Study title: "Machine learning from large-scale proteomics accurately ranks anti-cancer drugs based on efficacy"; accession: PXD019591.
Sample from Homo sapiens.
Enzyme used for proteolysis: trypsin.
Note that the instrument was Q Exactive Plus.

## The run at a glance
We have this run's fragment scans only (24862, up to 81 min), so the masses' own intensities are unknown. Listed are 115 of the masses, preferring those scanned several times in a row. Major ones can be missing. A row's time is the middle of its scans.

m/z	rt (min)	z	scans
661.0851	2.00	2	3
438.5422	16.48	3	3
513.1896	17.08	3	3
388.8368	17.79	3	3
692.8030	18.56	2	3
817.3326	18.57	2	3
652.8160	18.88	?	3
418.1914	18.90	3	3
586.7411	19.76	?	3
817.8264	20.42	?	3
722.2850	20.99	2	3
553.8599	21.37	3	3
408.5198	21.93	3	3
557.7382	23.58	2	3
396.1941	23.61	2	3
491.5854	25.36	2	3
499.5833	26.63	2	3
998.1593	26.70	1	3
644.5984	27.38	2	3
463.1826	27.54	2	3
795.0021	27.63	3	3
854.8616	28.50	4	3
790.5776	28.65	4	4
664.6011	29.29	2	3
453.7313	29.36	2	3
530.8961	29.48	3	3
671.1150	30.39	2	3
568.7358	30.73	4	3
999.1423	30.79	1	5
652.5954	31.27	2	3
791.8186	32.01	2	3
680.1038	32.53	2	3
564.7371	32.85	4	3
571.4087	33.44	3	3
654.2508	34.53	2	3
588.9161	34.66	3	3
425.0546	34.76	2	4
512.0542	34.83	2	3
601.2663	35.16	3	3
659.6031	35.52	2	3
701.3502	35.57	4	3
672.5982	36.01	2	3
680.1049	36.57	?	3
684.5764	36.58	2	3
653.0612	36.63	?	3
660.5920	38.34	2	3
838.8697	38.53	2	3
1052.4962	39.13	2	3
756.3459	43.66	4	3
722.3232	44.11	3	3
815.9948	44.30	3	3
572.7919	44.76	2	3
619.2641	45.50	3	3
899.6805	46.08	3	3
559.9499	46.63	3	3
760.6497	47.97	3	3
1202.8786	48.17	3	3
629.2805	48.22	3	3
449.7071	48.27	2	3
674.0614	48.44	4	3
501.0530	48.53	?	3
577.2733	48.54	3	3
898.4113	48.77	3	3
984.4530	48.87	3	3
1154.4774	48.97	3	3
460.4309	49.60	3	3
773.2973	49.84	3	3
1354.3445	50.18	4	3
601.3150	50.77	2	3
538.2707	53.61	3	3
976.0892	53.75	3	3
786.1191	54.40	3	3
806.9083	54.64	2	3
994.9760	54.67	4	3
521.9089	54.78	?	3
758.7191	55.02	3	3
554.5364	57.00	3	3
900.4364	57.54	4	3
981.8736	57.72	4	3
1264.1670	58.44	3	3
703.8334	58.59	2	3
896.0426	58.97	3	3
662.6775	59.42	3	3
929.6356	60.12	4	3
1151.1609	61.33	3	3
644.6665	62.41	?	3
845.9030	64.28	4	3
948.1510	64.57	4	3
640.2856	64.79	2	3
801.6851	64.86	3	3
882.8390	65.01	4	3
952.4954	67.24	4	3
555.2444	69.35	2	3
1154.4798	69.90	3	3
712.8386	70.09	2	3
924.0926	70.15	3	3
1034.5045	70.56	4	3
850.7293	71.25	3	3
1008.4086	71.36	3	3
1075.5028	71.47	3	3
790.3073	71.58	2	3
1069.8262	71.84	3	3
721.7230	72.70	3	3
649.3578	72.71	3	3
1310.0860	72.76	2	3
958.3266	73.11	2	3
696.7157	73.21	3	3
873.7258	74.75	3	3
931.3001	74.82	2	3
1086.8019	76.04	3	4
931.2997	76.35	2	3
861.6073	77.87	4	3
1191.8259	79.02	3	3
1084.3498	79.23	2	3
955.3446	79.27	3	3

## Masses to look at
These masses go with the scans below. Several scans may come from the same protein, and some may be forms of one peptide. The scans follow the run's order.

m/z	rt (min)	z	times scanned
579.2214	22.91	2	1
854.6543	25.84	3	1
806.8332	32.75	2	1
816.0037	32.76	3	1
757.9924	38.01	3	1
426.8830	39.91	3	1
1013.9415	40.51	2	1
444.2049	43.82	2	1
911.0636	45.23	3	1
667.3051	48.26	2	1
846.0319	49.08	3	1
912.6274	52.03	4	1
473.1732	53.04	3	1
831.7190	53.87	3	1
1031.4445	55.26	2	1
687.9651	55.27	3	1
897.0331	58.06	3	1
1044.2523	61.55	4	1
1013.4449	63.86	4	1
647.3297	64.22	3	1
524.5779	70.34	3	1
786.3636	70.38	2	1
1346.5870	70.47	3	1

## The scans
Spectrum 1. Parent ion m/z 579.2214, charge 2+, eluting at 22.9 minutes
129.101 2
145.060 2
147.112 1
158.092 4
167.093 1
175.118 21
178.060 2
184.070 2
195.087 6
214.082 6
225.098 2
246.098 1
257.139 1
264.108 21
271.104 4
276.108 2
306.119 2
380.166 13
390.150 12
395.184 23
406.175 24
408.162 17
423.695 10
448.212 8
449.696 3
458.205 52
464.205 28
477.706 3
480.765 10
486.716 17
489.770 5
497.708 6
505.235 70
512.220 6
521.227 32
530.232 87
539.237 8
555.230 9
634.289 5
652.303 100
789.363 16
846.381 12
Rank 1: SGS(ph)GHFGSGER
Conf.: 99%
Close rivals: n/a
Protein: Homeobox protein Hox-A5 (HOXA5, P20719)
Peak labels: 145.060 b2, 158.092 y1-NH3, 167.093 internal GH-CO, 175.118 y1, 195.087 internal GH, 214.082 b3-H3PO4, 271.104 b4-H3PO4, 395.184 y7++, 408.162 b5-H3PO4, 423.695 y8++, 448.212 y4, 458.205 y9-H3PO4++, 486.716 y10-H3PO4++, 505.235 y5, 530.232 p-H3PO4++, 555.230 b6-H3PO4, 634.289 y6-H2O, 652.303 y6, 789.363 y7, 846.381 y8

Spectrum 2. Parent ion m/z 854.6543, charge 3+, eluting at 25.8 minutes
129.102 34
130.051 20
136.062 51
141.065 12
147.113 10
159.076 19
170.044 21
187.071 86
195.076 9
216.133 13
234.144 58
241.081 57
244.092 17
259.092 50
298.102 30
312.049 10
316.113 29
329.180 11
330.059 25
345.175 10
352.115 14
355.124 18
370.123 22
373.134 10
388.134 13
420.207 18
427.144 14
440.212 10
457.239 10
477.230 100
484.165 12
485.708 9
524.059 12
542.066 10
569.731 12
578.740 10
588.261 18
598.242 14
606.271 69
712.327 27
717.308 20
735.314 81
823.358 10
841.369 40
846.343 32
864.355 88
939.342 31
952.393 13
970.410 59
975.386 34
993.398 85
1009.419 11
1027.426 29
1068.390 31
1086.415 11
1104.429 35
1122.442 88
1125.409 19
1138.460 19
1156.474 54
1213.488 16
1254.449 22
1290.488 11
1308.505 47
Rank 1: KAEQGS(ph)EEEGEGEEEEEEGGESK
Conf.: 99%
Close rivals: n/a
Protein: ATP-binding cassette sub-family F member 1 (ABCF1, Q8NE71)
Peak labels: 129.102 y1-H2O, 147.113 y1, 159.076 internal EG-CO, 187.071 internal EG, 216.133 y2-H2O, 234.144 y2, 241.081 internal EE-H2O, 244.092 internal GEG, 259.092 internal EE, 298.102 internal EEG-H2O, 316.113 internal EEG, 329.180 b3, 345.175 y3-H2O, 370.123 internal EEE-H2O, 373.134 internal EGEG, 388.134 internal EEE, 420.207 y4, 440.212 b4-NH3, 457.239 b4, 477.230 y5, 485.708 b9-H3PO4++, 578.740 b11-H3PO4++, 588.261 y6-H2O, 606.271 y6, 712.327 b7-H3PO4, 717.308 y7-H2O, 735.314 y7, 841.369 b8-H3PO4, 846.343 y8-H2O, 864.355 y8, 939.342 b8, 970.410 b9-H3PO4, 975.386 y9-H2O, 993.398 y9, 1027.426 b10-H3PO4, 1068.390 b9, 1104.429 y10-H2O, 1122.442 y10, 1125.409 b10, 1156.474 b11-H3PO4, 1213.488 b12-H3PO4, 1254.449 b11, 1290.488 y12-H2O, 1308.505 y12

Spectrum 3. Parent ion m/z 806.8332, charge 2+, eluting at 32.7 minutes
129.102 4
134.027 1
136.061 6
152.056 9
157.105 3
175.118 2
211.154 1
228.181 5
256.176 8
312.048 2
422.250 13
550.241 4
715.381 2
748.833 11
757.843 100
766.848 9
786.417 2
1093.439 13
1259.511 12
Rank 1: RVPS(ph)PGMEEAGC(cam)SR
Conf.: 90%
Close rivals: n/a
Protein: BRCA1-A complex subunit RAP80 (UIMC1, Q96RL1)
Peak labels: 175.118 y1, 228.181 a2, 256.176 b2, 422.250 b4-H3PO4, 550.241 y5, 757.843 p-H3PO4++, 1093.439 y10, 1259.511 y12-H3PO4

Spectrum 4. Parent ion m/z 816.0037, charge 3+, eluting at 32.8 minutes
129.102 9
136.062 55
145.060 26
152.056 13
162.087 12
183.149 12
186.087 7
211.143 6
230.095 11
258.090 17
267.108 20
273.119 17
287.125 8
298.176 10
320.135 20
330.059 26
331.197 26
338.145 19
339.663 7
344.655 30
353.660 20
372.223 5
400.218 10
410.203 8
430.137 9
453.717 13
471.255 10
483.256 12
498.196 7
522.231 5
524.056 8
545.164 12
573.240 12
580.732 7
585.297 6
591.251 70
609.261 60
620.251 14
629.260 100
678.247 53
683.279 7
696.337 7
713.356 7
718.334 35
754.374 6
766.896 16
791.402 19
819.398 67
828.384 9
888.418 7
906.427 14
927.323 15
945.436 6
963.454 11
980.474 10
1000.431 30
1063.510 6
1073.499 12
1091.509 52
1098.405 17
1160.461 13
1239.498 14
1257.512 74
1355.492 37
Rank 1: HEAPSSPISGQPC(cam)GDDQNAS(ph)PSK
Conf.: 99%
Close rivals: n/a
Protein: Nuclear receptor corepressor 1 (NCOR1, O75376)
Peak labels: 129.102 y1-H2O, 145.060 internal SG, 183.149 internal PI-CO, 186.087 internal GQ, 211.143 internal PI, 230.095 internal PC(cam)-CO, 258.090 internal PC(cam), 267.108 b2, 273.119 internal SGQ, 298.176 internal SPI, 320.135 b3-H2O, 331.197 y3, 338.145 b3, 344.655 b7-H2O++, 353.660 b7++, 400.218 y4-H3PO4, 410.203 b8++, 430.137 internal PC(cam)GD, 453.717 b9++, 471.255 y5-H3PO4, 483.256 internal PISGQ, 498.196 y4, 522.231 b5, 545.164 internal PC(cam)GDD, 580.732 y11-H3PO4++, 585.297 y6-H3PO4, 591.251 b6-H2O, 609.261 b6, 629.260 y12-H3PO4++, 678.247 y12++, 683.279 y6, 713.356 y7-H3PO4, 791.402 a8, 819.398 b8, 828.384 y8-H3PO4, 888.418 b9-H2O, 906.427 b9, 945.436 b10-H2O, 963.454 b10, 1000.431 y10-H3PO4, 1063.510 a11, 1073.499 b11-H2O, 1091.509 b11, 1098.405 y10, 1160.461 y11-H3PO4, 1257.512 y12-H3PO4, 1355.492 y12

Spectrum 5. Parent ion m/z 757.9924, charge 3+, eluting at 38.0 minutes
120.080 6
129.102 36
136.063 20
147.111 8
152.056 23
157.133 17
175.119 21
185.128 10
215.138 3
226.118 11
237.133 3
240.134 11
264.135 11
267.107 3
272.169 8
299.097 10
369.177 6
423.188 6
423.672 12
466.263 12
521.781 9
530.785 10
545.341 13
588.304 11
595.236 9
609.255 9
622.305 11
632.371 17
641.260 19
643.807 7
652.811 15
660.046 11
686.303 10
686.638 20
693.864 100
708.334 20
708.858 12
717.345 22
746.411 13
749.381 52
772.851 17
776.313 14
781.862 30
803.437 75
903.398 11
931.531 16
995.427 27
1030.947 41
Rank 1: LAS(ph)DNEEEEDEKGNSGSLIR
Conf.: 99%
Close rivals: n/a
Protein: E3 ubiquitin-protein ligase HERC2 (HERC2, O95714)
Peak labels: 157.133 a2, 175.119 y1, 185.128 b2, 369.177 b4-H3PO4, 466.263 y9++, 521.781 y10-H2O++, 530.785 y10++, 545.341 y5, 588.304 y11++, 632.371 y6, 708.334 y13-H2O++, 717.345 y13++, 746.411 y7, 772.851 y14-H2O++, 781.862 y14++, 803.437 y8, 903.398 y16++, 931.531 y9, 995.427 y18-H3PO4++, 1030.947 y19-H3PO4++

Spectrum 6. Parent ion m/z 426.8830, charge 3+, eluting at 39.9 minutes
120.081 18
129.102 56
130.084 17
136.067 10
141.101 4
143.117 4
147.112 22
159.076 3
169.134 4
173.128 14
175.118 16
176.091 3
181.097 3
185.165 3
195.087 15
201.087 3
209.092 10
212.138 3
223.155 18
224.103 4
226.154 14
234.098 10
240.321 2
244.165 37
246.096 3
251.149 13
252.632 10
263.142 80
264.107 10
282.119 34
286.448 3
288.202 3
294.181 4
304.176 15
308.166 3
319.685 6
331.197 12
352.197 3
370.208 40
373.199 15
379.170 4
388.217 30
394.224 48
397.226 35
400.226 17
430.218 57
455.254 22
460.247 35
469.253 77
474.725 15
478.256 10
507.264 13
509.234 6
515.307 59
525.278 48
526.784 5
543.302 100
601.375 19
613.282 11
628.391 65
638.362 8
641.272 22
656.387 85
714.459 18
Rank 1: RFS(ph)GLLHGSPK
Conf.: 99%
Close rivals: n/a
Protein: Proline-serine-threonine phosphatase-interacting protein 1 (PSTPIP1, O43586)
Peak labels: 120.081 Imm-F, 129.102 y1-H2O, 130.084 y1-NH3, 147.112 y1, 195.087 internal HG, 223.155 internal LH-CO, 226.154 y2-H2O, 244.165 y2, 251.149 internal LH, 263.142 y5++, 264.107 internal HGS-H2O, 282.119 internal HGS, 304.176 b2, 319.685 y6++, 331.197 y3, 370.208 y4-H2O, 373.199 b3-H3PO4, 379.170 internal HGSP, 388.217 y4, 394.224 p-H3PO4+++, 397.226 b7-H3PO4++, 430.218 b4-H3PO4, 469.253 b9-H3PO4++, 474.725 b8++, 507.264 y5-H2O, 509.234 b9-H2O++, 525.278 y5, 543.302 b5-H3PO4, 638.362 y6, 656.387 b6-H3PO4

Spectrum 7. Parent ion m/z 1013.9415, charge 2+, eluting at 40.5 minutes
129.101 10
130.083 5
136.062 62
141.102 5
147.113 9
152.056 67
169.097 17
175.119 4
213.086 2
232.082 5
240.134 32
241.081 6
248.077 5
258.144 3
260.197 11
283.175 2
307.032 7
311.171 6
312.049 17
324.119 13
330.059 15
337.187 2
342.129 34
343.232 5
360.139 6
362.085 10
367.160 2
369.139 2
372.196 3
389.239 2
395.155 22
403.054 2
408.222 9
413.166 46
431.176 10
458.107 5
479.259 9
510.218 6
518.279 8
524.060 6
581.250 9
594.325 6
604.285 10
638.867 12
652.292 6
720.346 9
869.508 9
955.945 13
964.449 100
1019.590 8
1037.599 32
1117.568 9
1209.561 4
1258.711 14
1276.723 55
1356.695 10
Rank 1: S(ph)QRYSGAYGASVSDEELK
Conf.: 35%
Close rivals: SQRYS(ph)GAYGASVSDEELK [30%]; SQRYSGAYGAS(ph)VSDEELK [25%]
The site of the modification is ambiguous.
Protein: MICOS complex subunit MIC19 (CHCHD3, Q9NX63)
Peak labels for the leading candidate: 129.101 y1-H2O, 147.113 y1, 260.197 y2, 389.239 y3, 518.279 y4, 604.285 b5-H3PO4, 720.346 y6, 1209.561 b12-H3PO4

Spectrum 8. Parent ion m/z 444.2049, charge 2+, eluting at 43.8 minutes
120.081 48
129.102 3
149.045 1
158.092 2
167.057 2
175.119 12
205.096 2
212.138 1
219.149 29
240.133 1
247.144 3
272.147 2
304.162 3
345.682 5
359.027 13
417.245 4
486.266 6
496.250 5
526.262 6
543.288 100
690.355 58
Rank 1: VFGS(ph)LER
Conf.: 99%
Close rivals: n/a
Protein: Maternal embryonic leucine zipper kinase (MELK, Q14680)
Peak labels: 120.081 Imm-F, 158.092 y1-NH3, 175.119 y1, 205.096 internal FG, 219.149 a2, 247.144 b2, 272.147 y5-H3PO4++, 304.162 b3, 345.682 y6-H3PO4++, 417.245 y3, 486.266 b5-H3PO4, 543.288 y5-H3PO4, 690.355 y6-H3PO4

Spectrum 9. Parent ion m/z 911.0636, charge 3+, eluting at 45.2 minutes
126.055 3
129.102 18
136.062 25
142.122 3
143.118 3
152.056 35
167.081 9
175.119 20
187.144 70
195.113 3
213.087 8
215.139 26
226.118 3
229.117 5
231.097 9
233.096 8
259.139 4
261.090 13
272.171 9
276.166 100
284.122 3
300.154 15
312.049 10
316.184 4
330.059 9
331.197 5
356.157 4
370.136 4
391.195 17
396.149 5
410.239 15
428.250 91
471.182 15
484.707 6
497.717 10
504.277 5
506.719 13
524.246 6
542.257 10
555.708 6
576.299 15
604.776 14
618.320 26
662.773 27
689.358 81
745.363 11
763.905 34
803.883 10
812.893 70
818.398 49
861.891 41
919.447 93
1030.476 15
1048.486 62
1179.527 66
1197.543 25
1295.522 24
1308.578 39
Rank 1: TITS(ph)QDKPSGNDVEMETEANLDTR
Conf.: 65%
Close rivals: TITSQDKPS(ph)GNDVEMETEANLDTR [20%]; TIT(ph)SQDKPSGNDVEMETEANLDTR [10%]
The site of the modification is ambiguous.
Protein: Telomeric repeat-binding factor 1 (TERF1, P54274)
Peak labels for the leading candidate: 175.119 y1, 187.144 a2, 213.087 internal ET-H2O, 215.139 b2, 229.117 internal VE, 231.097 internal ET, 233.096 internal EM-CO, 259.139 y2-NH3, 261.090 internal EM, 276.166 y2, 316.184 b3, 356.157 internal PSGN, 391.195 y3, 471.182 internal PSGND, 504.277 y4, 618.320 y5, 662.773 b12++, 689.358 y6, 818.398 y7, 919.447 y8, 1030.476 y9-H2O, 1048.486 y9, 1179.527 y10, 1308.578 y11

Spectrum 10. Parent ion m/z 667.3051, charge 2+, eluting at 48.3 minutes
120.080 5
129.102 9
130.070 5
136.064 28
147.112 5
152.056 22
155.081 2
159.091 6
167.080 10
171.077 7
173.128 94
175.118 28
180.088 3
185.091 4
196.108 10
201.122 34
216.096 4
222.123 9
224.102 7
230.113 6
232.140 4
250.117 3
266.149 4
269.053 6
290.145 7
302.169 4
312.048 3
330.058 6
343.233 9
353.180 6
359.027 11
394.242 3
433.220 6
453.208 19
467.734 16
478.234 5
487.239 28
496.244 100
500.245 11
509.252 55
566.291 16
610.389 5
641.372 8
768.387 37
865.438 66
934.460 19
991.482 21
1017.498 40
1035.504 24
Rank 1: SITS(ph)PTTLYDR
Conf.: 99%
Close rivals: n/a
Protein: Retinoblastoma-like protein 2 (RBL2, Q08999)
Peak labels: 173.128 a2, 175.118 y1, 201.122 b2, 269.053 internal TS(ph), 290.145 y2, 302.169 b3, 433.220 y7++, 453.208 y3, 467.734 y8-H3PO4++, 566.291 y4, 768.387 y6, 865.438 y7, 934.460 y8-H3PO4, 1035.504 y9-H3PO4

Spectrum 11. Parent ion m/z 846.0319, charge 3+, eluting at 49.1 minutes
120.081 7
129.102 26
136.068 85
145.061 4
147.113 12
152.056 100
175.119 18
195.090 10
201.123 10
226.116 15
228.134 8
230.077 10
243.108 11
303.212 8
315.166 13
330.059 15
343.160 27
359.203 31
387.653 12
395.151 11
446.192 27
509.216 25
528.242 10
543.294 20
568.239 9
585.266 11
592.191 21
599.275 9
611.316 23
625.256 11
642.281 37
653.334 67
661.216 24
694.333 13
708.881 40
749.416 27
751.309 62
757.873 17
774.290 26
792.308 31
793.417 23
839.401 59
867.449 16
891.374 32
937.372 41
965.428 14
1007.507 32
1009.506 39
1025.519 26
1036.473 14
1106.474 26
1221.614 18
Rank 1: HGS(ph)MVSLVSGASGYSATSTSS(ph)FKK
Conf.: 30%
Close rivals: HGS(ph)MVSLVSGASGYSATSTS(ph)SFKK [25%]; HGS(ph)MVSLVSGASGYSATS(ph)TSSFKK [15%]; HGS(ph)MVSLVSGASGYSATST(ph)SSFKK [15%]
The site of the modification is ambiguous.
Protein: Ceramide transfer protein (CERT1, Q9Y5P4)
Peak labels for the leading candidate: 120.081 Imm-F, 129.102 y1-H2O, 147.113 y1, 195.090 b2, 315.166 internal VSGA, 387.653 b7-H2O++, 395.151 b4-H3PO4, 446.192 b8++, 509.216 b10-H2O++, 592.191 b5, 661.216 b6-H2O, 694.333 b7-H3PO4, 774.290 b7-H2O, 792.308 b7, 793.417 b8-H3PO4, 867.449 y8-H3PO4, 891.374 b8, 965.428 y8, 1025.519 y10-H3PO4, 1036.473 y9, 1106.474 b11

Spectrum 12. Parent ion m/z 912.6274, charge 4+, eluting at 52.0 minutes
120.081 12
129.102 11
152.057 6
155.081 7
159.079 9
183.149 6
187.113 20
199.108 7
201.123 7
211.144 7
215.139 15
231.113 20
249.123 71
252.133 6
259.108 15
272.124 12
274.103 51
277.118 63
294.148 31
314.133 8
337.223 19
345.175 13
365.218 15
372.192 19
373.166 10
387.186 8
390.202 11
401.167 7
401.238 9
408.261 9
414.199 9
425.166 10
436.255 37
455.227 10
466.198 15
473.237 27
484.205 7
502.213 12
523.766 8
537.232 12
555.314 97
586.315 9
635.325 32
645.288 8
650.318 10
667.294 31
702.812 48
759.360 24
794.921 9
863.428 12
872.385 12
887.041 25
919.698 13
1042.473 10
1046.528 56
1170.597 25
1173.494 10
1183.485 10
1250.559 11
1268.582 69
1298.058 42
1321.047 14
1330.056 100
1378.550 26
Rank 1: EFITGDVEPTDAESEWHS(ph)ENEEEEKLAGDM(ox)K
Conf.: 80%
Close rivals: EFITGDVEPTDAES(ph)EWHSENEEEEKLAGDM(ox)K [10%]
The site of the modification is ambiguous.
Protein: Nucleosome assembly protein 1-like 4 (NAP1L4, Q99733)
Peak labels for the leading candidate: 120.081 Imm-F, 129.102 y1-H2O, 249.123 a2, 259.108 b2-H2O, 272.124 internal GDV, 274.103 internal TGD, 277.118 b2, 294.148 y2, 314.133 internal PTD, 345.175 y3-CH4SO, 372.192 b3-H2O, 387.186 internal EEK, 390.202 b3, 401.167 internal GDVE, 466.198 y4, 473.237 b4-H2O, 537.232 y5, 586.315 y6-CH4SO, 645.288 b6-H2O, 650.318 y6, 872.385 y15-H3PO4++, 919.698 y23+++, 1173.494 y30+++, 1330.056 y23-H3PO4++

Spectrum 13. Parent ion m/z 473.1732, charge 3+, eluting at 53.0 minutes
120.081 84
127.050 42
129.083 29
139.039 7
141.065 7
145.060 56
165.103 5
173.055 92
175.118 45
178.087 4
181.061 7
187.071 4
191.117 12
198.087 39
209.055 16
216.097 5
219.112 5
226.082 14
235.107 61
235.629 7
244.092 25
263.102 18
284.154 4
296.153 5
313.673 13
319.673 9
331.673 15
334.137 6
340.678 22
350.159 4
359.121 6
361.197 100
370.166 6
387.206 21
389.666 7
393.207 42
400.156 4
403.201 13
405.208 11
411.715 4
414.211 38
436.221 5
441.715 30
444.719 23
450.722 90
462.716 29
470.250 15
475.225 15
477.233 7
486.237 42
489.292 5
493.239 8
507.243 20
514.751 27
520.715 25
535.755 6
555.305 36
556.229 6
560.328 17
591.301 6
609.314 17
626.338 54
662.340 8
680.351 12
Rank 1: unknown

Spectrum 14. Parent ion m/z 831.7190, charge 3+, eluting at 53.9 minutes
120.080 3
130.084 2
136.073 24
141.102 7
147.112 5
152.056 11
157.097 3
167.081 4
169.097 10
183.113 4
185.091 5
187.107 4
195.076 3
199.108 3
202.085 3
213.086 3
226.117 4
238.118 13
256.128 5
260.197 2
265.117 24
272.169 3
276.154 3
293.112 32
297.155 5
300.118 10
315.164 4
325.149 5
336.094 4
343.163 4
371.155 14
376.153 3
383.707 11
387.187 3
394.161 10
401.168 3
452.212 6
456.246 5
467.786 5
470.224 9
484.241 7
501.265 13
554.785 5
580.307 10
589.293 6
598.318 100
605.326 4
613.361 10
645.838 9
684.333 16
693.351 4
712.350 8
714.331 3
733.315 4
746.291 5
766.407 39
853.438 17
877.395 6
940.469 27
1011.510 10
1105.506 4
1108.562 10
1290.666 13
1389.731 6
Rank 1: YETPSDAIEVIS(ph)PASSPAPPQEK
Conf.: 99%
Close rivals: n/a
Protein: Nuclear receptor corepressor 1 (NCOR1, O75376)
Peak labels: 130.084 y1-NH3, 136.073 Imm-Y, 141.102 internal PA-CO, 147.112 y1, 157.097 internal PS-CO, 167.081 internal PS-H2O, 169.097 internal PA, 185.091 internal PS, 199.108 internal TP, 226.117 internal PQ, 238.118 internal PAS-H2O, 256.128 internal PAS, 265.117 a2, 276.154 y2, 293.112 b2, 300.118 internal PSD, 336.094 internal S(ph)PA, 343.163 internal PASS, 371.155 internal PSDA, 376.153 b3-H2O, 383.707 y7++, 387.187 y3-NH3, 394.161 b3, 401.168 internal TPSD, 452.212 internal PPQE, 484.241 y4-NH3, 501.265 y4, 554.785 y11++, 580.307 y5-H2O, 589.293 y12-H3PO4++, 598.318 y5, 645.838 y13-H3PO4++, 746.291 b7-H2O, 766.407 y7, 853.438 y8, 877.395 b8, 940.469 y9, 1011.510 y10, 1105.506 b10, 1108.562 y11, 1290.666 y13-H3PO4, 1389.731 y14-H3PO4

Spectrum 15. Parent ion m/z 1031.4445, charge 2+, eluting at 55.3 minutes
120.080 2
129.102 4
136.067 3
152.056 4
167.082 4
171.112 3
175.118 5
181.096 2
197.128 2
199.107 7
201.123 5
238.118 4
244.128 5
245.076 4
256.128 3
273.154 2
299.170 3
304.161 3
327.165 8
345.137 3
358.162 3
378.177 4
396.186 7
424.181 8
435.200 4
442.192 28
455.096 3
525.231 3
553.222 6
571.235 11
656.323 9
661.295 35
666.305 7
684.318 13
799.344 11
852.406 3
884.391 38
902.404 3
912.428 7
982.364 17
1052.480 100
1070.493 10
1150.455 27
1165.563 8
Rank 1: DLPTGADELPAPGS(ph)PEMER
Conf.: 90%
Close rivals: n/a
Protein: Phosphoinositide 3-kinase regulatory subunit 6 (PIK3R6, Q5UE93)
Peak labels: 171.112 internal PT-CO, 175.118 y1, 181.096 internal PT-H2O, 199.107 internal PT, 201.123 a2, 238.118 internal PTG-H2O, 245.076 internal DE, 256.128 internal PTG, 304.161 y2, 327.165 internal PTGA, 345.137 internal TGAD, 358.162 internal DEL, 435.200 y3, 442.192 internal PTGAD, 571.235 internal PTGADE, 661.295 y5, 799.344 b8, 884.391 y8-H3PO4, 912.428 b9, 982.364 y8, 1052.480 y10-H3PO4, 1150.455 y10, 1165.563 y11-H3PO4

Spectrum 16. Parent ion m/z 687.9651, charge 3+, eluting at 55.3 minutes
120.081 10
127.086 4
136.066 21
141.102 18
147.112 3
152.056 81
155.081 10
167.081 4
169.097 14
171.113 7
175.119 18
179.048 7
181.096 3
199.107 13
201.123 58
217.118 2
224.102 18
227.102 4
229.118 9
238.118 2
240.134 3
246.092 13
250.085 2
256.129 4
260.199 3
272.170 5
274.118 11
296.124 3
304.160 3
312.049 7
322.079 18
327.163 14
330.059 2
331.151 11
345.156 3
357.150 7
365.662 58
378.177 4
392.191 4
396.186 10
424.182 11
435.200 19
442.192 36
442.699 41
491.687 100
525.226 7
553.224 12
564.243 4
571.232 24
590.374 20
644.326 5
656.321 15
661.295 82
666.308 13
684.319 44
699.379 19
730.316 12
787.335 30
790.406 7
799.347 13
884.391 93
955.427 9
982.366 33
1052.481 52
Same neutral mass as scan 15, in a different charge state and at about the same time. Shared peaks include scan 15's b8, y1, y2, y3, y5 and y8.
Rank 1: DLPTGADELPAPGS(ph)PEMER
Conf.: 98%
Close rivals: n/a
Protein: Phosphoinositide 3-kinase regulatory subunit 6 (PIK3R6, Q5UE93)
Peak labels: 127.086 internal PG-CO, 141.102 internal PA-CO, 155.081 internal PG, 169.097 internal PA, 171.113 internal PT-CO, 175.119 y1, 181.096 internal PT-H2O, 199.107 internal PT, 201.123 a2, 227.102 internal PE, 229.118 b2, 238.118 internal PTG-H2O, 256.129 internal PTG, 304.160 y2, 322.079 internal PGS(ph), 327.163 internal PTGA, 331.151 y5++, 365.662 y6-H3PO4++, 435.200 y3, 442.192 internal PTGAD, 442.699 y8-H3PO4++, 491.687 y8++, 564.243 y4, 571.232 internal PTGADE, 661.295 y5, 730.316 y6-H3PO4, 787.335 y7-H3PO4, 799.347 b8, 884.391 y8-H3PO4, 955.427 y9-H3PO4, 982.366 y8, 1052.481 y10-H3PO4

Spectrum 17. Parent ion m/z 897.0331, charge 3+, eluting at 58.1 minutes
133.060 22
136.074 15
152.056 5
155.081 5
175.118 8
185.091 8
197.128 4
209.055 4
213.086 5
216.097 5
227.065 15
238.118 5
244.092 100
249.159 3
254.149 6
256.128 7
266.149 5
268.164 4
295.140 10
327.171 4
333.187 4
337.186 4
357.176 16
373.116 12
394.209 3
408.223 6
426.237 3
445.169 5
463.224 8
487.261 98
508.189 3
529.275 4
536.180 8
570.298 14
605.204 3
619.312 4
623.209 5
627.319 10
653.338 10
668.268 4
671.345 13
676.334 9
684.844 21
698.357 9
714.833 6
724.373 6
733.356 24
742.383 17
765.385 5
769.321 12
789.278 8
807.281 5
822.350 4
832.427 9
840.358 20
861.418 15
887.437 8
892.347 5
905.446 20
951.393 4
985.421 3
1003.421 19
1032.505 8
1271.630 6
Rank 1: DQLPDC(cam)YSTT(ph)PGGTLYATT(ph)PGGTR
Conf.: 55%
Close rivals: DQLPDC(cam)YST(ph)TPGGTLYATT(ph)PGGTR [15%]; DQLPDC(cam)YS(ph)TTPGGTLYATT(ph)PGGTR [15%]
The site of the modification is ambiguous.
Protein: Eukaryotic translation initiation factor 4E-binding protein 3 (EIF4EBP3, O60516)
Peak labels for the leading candidate: 136.074 Imm-Y, 155.081 internal PG, 175.118 y1, 185.091 internal PD-CO, 213.086 internal PD, 216.097 a2, 227.065 b2-NH3, 244.092 b2, 333.187 y3, 357.176 b3, 373.116 internal PDC(cam), 487.261 y5, 536.180 internal PDC(cam)Y, 570.298 y6-H3PO4, 623.209 internal PDC(cam)YS, 668.268 y6, 671.345 y7-H3PO4, 714.833 y14++, 742.383 y8-H3PO4, 769.321 y7, 822.350 y8-H2O, 840.358 y8, 892.347 b7, 905.446 y9-H3PO4, 1003.421 y9

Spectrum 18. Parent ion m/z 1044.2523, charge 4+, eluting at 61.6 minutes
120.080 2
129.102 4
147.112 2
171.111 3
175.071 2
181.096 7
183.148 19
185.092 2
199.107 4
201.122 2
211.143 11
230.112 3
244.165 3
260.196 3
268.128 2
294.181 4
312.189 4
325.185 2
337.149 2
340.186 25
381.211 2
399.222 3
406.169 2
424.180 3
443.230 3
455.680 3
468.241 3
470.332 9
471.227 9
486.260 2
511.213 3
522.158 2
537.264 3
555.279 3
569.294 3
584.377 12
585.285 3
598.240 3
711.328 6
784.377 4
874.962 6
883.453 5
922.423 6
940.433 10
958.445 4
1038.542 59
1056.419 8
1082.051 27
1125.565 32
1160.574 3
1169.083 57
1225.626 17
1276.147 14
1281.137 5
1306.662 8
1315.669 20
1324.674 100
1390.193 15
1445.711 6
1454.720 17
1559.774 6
Rank 1: SSS(ph)PTSSLTQPIEMPTLSSSPTEERPTVGPGQQDNPLLK
Conf.: 70%
Close rivals: SSSPT(ph)SSLTQPIEMPTLSSSPTEERPTVGPGQQDNPLLK [5%]
The site of the modification is ambiguous.
Protein: Lysine-specific demethylase 3B (KDM3B, Q7LBC6), if the peptide is right
Peak labels for the leading candidate: 129.102 y1-H2O, 147.112 y1, 171.111 internal PT-CO, 175.071 b2, 181.096 internal PT-H2O, 183.148 internal PI-CO, 185.092 internal SP, 199.107 internal PT, 201.122 internal SL, 211.143 internal PI, 230.112 internal TQ, 260.196 y2, 294.181 internal PTL-H2O, 312.189 internal PTL, 325.185 internal NPL, 340.186 internal PIE, 399.222 internal PTLS, 443.230 internal MPTL, 468.241 internal QPIE, 470.332 y4, 471.227 internal PIEM, 522.158 b5-H2O, 584.377 y5, 874.962 y16++, 883.453 y25+++, 958.445 b10-H3PO4, 1038.542 y19++, 1056.419 b10, 1082.051 y20++, 1125.565 y21++, 1160.574 y22-NH3++, 1169.083 y22++, 1225.626 y23++, 1276.147 y24++, 1315.669 y25-H2O++, 1324.674 y25++, 1390.193 y26++, 1445.711 y27-H2O++, 1454.720 y27++, 1559.774 y29++

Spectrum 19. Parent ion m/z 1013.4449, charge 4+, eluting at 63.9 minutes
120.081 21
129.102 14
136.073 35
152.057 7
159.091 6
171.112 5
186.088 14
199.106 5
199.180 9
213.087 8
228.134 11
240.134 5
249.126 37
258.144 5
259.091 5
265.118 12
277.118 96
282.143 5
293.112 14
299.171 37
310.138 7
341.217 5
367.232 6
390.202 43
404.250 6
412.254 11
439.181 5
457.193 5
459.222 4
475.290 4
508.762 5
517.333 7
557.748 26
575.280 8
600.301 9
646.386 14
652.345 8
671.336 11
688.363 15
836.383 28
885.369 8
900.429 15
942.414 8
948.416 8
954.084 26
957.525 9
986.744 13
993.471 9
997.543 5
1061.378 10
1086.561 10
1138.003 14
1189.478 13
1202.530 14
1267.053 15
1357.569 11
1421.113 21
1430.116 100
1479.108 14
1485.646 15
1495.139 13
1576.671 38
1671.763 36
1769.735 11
Rank 1: FEIINAIYEPTEEEC(cam)EWKPDEEDEIS(ph)EELKEK
Conf.: 99%
Close rivals: n/a
Protein: Nucleosome assembly protein 1-like 1 (NAP1L1, P55209)
Peak labels: 120.081 Imm-F, 129.102 y1-H2O, 136.073 Imm-Y, 159.091 Imm-W, 171.112 internal PT-CO, 186.088 internal NA, 199.106 internal PT, 213.087 internal PD, 228.134 internal IN, 249.126 a2, 258.144 y2-H2O, 259.091 internal EE, 265.118 internal YE-CO, 277.118 b2, 293.112 internal YE, 299.171 internal INA, 341.217 internal IIN, 390.202 b3, 404.250 y3, 412.254 internal IINA, 457.193 internal EPTE, 517.333 y4, 600.301 b5-NH3, 671.336 b6-NH3, 688.363 b6, 836.383 y14-H3PO4++, 885.369 y14++, 900.429 y15-H3PO4++, 942.414 y7, 957.525 y8-H3PO4, 986.744 y23+++, 993.471 y16-H3PO4++, 1086.561 y9-H3PO4, 1138.003 y18-H3PO4++, 1202.530 y19-H3PO4++, 1267.053 y20-H3PO4++, 1495.139 y24-H3PO4++, 1576.671 y25-H3PO4++, 1671.763 y14-H3PO4, 1769.735 y14

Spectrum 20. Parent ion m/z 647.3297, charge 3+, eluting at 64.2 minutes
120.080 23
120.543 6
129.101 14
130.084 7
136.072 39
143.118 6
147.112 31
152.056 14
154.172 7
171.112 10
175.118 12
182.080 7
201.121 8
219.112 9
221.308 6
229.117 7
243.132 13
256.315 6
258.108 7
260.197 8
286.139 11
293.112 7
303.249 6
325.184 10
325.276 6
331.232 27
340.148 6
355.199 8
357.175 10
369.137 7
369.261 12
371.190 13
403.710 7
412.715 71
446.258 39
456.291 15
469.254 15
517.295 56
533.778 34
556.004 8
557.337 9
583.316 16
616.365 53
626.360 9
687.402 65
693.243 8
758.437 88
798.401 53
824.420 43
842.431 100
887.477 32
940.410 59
Rank 1: RVLSTS(ph)TDLEAAVADALK
Conf.: 80%
Close rivals: RVLSTST(ph)DLEAAVADALK [10%]; RVLST(ph)STDLEAAVADALK [5%]
The site of the modification is ambiguous.
Protein: CLIP-associating protein 1 (CLASP1, Q7Z460)
Peak labels for the leading candidate: 120.080 b2-NH3++, 129.101 y1-H2O, 130.084 y1-NH3, 143.118 internal AV-CO, 147.112 y1, 171.112 internal AV, 201.121 internal LS, 229.117 internal DL, 243.132 internal LE, 258.108 internal ADA, 260.197 y2, 286.139 internal VAD, 331.232 y3, 357.175 internal AVAD, 369.261 b3, 371.190 internal EAAV, 446.258 y4, 456.291 b4, 517.295 y5, 557.337 b5, 616.365 y6, 626.360 b6-H3PO4, 687.402 y7, 758.437 y8, 842.431 b8-H3PO4, 887.477 y9, 940.410 b8

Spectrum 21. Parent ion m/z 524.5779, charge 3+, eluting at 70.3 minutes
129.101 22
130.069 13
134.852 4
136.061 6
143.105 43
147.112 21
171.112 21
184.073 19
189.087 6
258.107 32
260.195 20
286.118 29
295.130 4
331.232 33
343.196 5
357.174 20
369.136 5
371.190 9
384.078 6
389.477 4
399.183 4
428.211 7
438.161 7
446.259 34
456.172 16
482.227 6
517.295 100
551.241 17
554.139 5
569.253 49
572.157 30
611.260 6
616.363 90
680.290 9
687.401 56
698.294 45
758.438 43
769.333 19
Rank 1: STS(ph)TDLEAAVADALK
Conf.: 70%
Close rivals: S(ph)TSTDLEAAVADALK [10%]; ST(ph)STDLEAAVADALK [5%]; STST(ph)DLEAAVADALK [5%]
The site of the modification is ambiguous.
Protein: CLIP-associating protein 1 (CLASP1, Q7Z460)
Peak labels for the leading candidate: 129.101 y1-H2O, 147.112 y1, 171.112 internal AV, 189.087 b2, 258.107 b3-H3PO4, 260.195 y2, 331.232 y3, 357.174 internal AVAD, 371.190 internal EAAV, 384.078 internal S(ph)TD, 446.259 y4, 517.295 y5, 572.157 b5, 616.363 y6, 687.401 y7, 758.438 y8

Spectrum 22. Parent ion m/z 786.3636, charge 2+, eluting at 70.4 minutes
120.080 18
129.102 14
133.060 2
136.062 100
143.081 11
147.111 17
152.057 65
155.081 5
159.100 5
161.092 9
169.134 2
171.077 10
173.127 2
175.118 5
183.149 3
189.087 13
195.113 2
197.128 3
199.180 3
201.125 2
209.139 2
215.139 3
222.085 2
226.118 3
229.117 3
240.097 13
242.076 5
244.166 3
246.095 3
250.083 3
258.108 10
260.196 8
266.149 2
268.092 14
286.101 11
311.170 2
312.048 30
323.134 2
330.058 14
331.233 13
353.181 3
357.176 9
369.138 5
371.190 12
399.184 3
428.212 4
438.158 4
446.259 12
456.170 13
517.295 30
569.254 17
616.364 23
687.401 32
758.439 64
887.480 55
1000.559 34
Rank 1: STS(ph)TDLEAAVADALK
Conf.: 70%
Close rivals: STST(ph)DLEAAVADALK [20%]; S(ph)TSTDLEAAVADALK [5%]
The site of the modification is ambiguous.
Protein: CLIP-associating protein 1 (CLASP1, Q7Z460)
Peak labels for the leading candidate: 129.102 y1-H2O, 143.081 internal AA, 147.111 y1, 161.092 a2, 171.077 b2-H2O, 189.087 b2, 201.125 internal DL-CO, 229.117 internal DL, 258.108 b3-H3PO4, 260.196 y2, 331.233 y3, 357.176 internal AVAD, 371.190 internal EAAV, 446.259 y4, 517.295 y5, 616.364 y6, 687.401 y7, 758.439 y8, 887.480 y9, 1000.559 y10

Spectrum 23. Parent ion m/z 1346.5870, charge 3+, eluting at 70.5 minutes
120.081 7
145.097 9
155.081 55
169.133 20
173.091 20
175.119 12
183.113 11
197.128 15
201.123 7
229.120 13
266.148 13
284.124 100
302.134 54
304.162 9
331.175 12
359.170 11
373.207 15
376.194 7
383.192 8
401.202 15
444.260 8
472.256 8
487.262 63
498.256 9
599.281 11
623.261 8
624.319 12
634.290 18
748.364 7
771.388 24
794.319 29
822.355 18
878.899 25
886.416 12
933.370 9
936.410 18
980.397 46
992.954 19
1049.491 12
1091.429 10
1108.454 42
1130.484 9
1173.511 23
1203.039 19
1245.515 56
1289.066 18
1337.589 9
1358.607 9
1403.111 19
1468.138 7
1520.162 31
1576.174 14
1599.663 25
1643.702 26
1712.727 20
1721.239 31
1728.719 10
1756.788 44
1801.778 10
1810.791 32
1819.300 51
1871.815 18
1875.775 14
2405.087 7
Rank 1: ATEVPVSWESFNNGDC(cam)FILDLGNDIYQWC(cam)GSSSNR
Conf.: 90%
Close rivals: n/a
Protein: Gelsolin (GSN, Q3SX14, Bos taurus), a common contaminant
Peak labels: 120.081 Imm-F, 145.097 a2, 155.081 b2-H2O, 169.133 internal VP-CO, 173.091 b2, 175.119 y1, 197.128 internal VP, 201.123 internal EV-CO, 229.120 internal EV, 284.124 b3-H2O, 302.134 b3, 359.170 y3-NH3, 376.194 y3, 383.192 b4-H2O, 401.202 b4, 498.256 b5, 599.281 internal PVSWE, 822.355 y14++, 878.899 y15++, 936.410 y16++, 992.954 y17++, 1049.491 y18++, 1203.039 y20++, 1289.066 y22++, 1337.589 y23-NH3++, 1403.111 y24++, 1468.138 y25-NH3++, 1520.162 y26++, 1576.174 y27-NH3++, 1643.702 y14, 1712.727 y29-NH3++, 1721.239 y29++, 1756.788 y15, 1810.791 y31-NH3++, 1819.300 y31++, 1871.815 y16, 2405.087 y20

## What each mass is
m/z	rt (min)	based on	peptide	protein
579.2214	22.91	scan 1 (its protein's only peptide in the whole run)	SGS(ph)GHFGSGER	HOXA5 (rests on one peptide)
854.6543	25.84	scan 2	KAEQGS(ph)EEEGEGEEEEEEGGESK	ABCF1
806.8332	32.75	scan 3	RVPS(ph)PGMEEAGC(cam)SR	UIMC1
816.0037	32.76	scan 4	HEAPSSPISGQPC(cam)GDDQNAS(ph)PSK	NCOR1
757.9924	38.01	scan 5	LAS(ph)DNEEEEDEKGNSGSLIR	HERC2
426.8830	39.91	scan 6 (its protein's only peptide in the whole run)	RFS(ph)GLLHGSPK	PSTPIP1 (rests on one peptide)
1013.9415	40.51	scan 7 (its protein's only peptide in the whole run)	S(ph)QRYSGAYGASVSDEELK (site uncertain)	CHCHD3 (rests on one peptide)
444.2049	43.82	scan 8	VFGS(ph)LER	MELK
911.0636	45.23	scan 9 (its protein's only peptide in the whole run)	TITS(ph)QDKPSGNDVEMETEANLDTR (site uncertain)	TERF1 (rests on one peptide)
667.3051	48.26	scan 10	SITS(ph)PTTLYDR	RBL2
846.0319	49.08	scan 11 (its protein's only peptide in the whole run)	HGS(ph)MVSLVSGASGYSATSTSS(ph)FKK (site uncertain)	CERT1 (rests on one peptide)
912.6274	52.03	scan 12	EFITGDVEPTDAESEWHS(ph)ENEEEEKLAGDM(ox)K (site uncertain)	NAP1L4
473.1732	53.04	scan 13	unlabelled	-
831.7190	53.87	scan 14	YETPSDAIEVIS(ph)PASSPAPPQEK	NCOR1
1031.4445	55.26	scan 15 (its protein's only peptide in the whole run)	DLPTGADELPAPGS(ph)PEMER	PIK3R6 (rests on one peptide)
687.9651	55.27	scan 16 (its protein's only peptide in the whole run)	DLPTGADELPAPGS(ph)PEMER	PIK3R6 (rests on one peptide)
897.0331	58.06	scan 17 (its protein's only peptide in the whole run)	DQLPDC(cam)YSTT(ph)PGGTLYATT(ph)PGGTR (site uncertain)	EIF4EBP3 (rests on one peptide)
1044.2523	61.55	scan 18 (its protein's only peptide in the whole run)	SSS(ph)PTSSLTQPIEMPTLSSSPTEERPTVGPGQQDNPLLK (uncertain)	KDM3B, if the peptide is right (rests on one peptide)
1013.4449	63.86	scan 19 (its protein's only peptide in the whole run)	FEIINAIYEPTEEEC(cam)EWKPDEEDEIS(ph)EELKEK	NAP1L1 (rests on one peptide)
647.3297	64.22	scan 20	RVLSTS(ph)TDLEAAVADALK (site uncertain)	CLASP1
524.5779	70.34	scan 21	STS(ph)TDLEAAVADALK (site uncertain)	CLASP1
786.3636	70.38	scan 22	STS(ph)TDLEAAVADALK (site uncertain)	CLASP1
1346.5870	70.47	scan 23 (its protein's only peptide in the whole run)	ATEVPVSWESFNNGDC(cam)FILDLGNDIYQWC(cam)GSSSNR	GSN of Bos taurus, a contaminant (rests on one peptide)

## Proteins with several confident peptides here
- Scans 4 and 14: 2 peptides of Nuclear receptor corepressor 1 (NCOR1, O75376). These scans cover residues 153-175 and 1966-1988 of its 2440 residues.
- Scans 20, 21 and 22: 2 peptides of CLIP-associating protein 1 (CLASP1, Q7Z460). These scans cover residues 792-809 of its 1538 residues.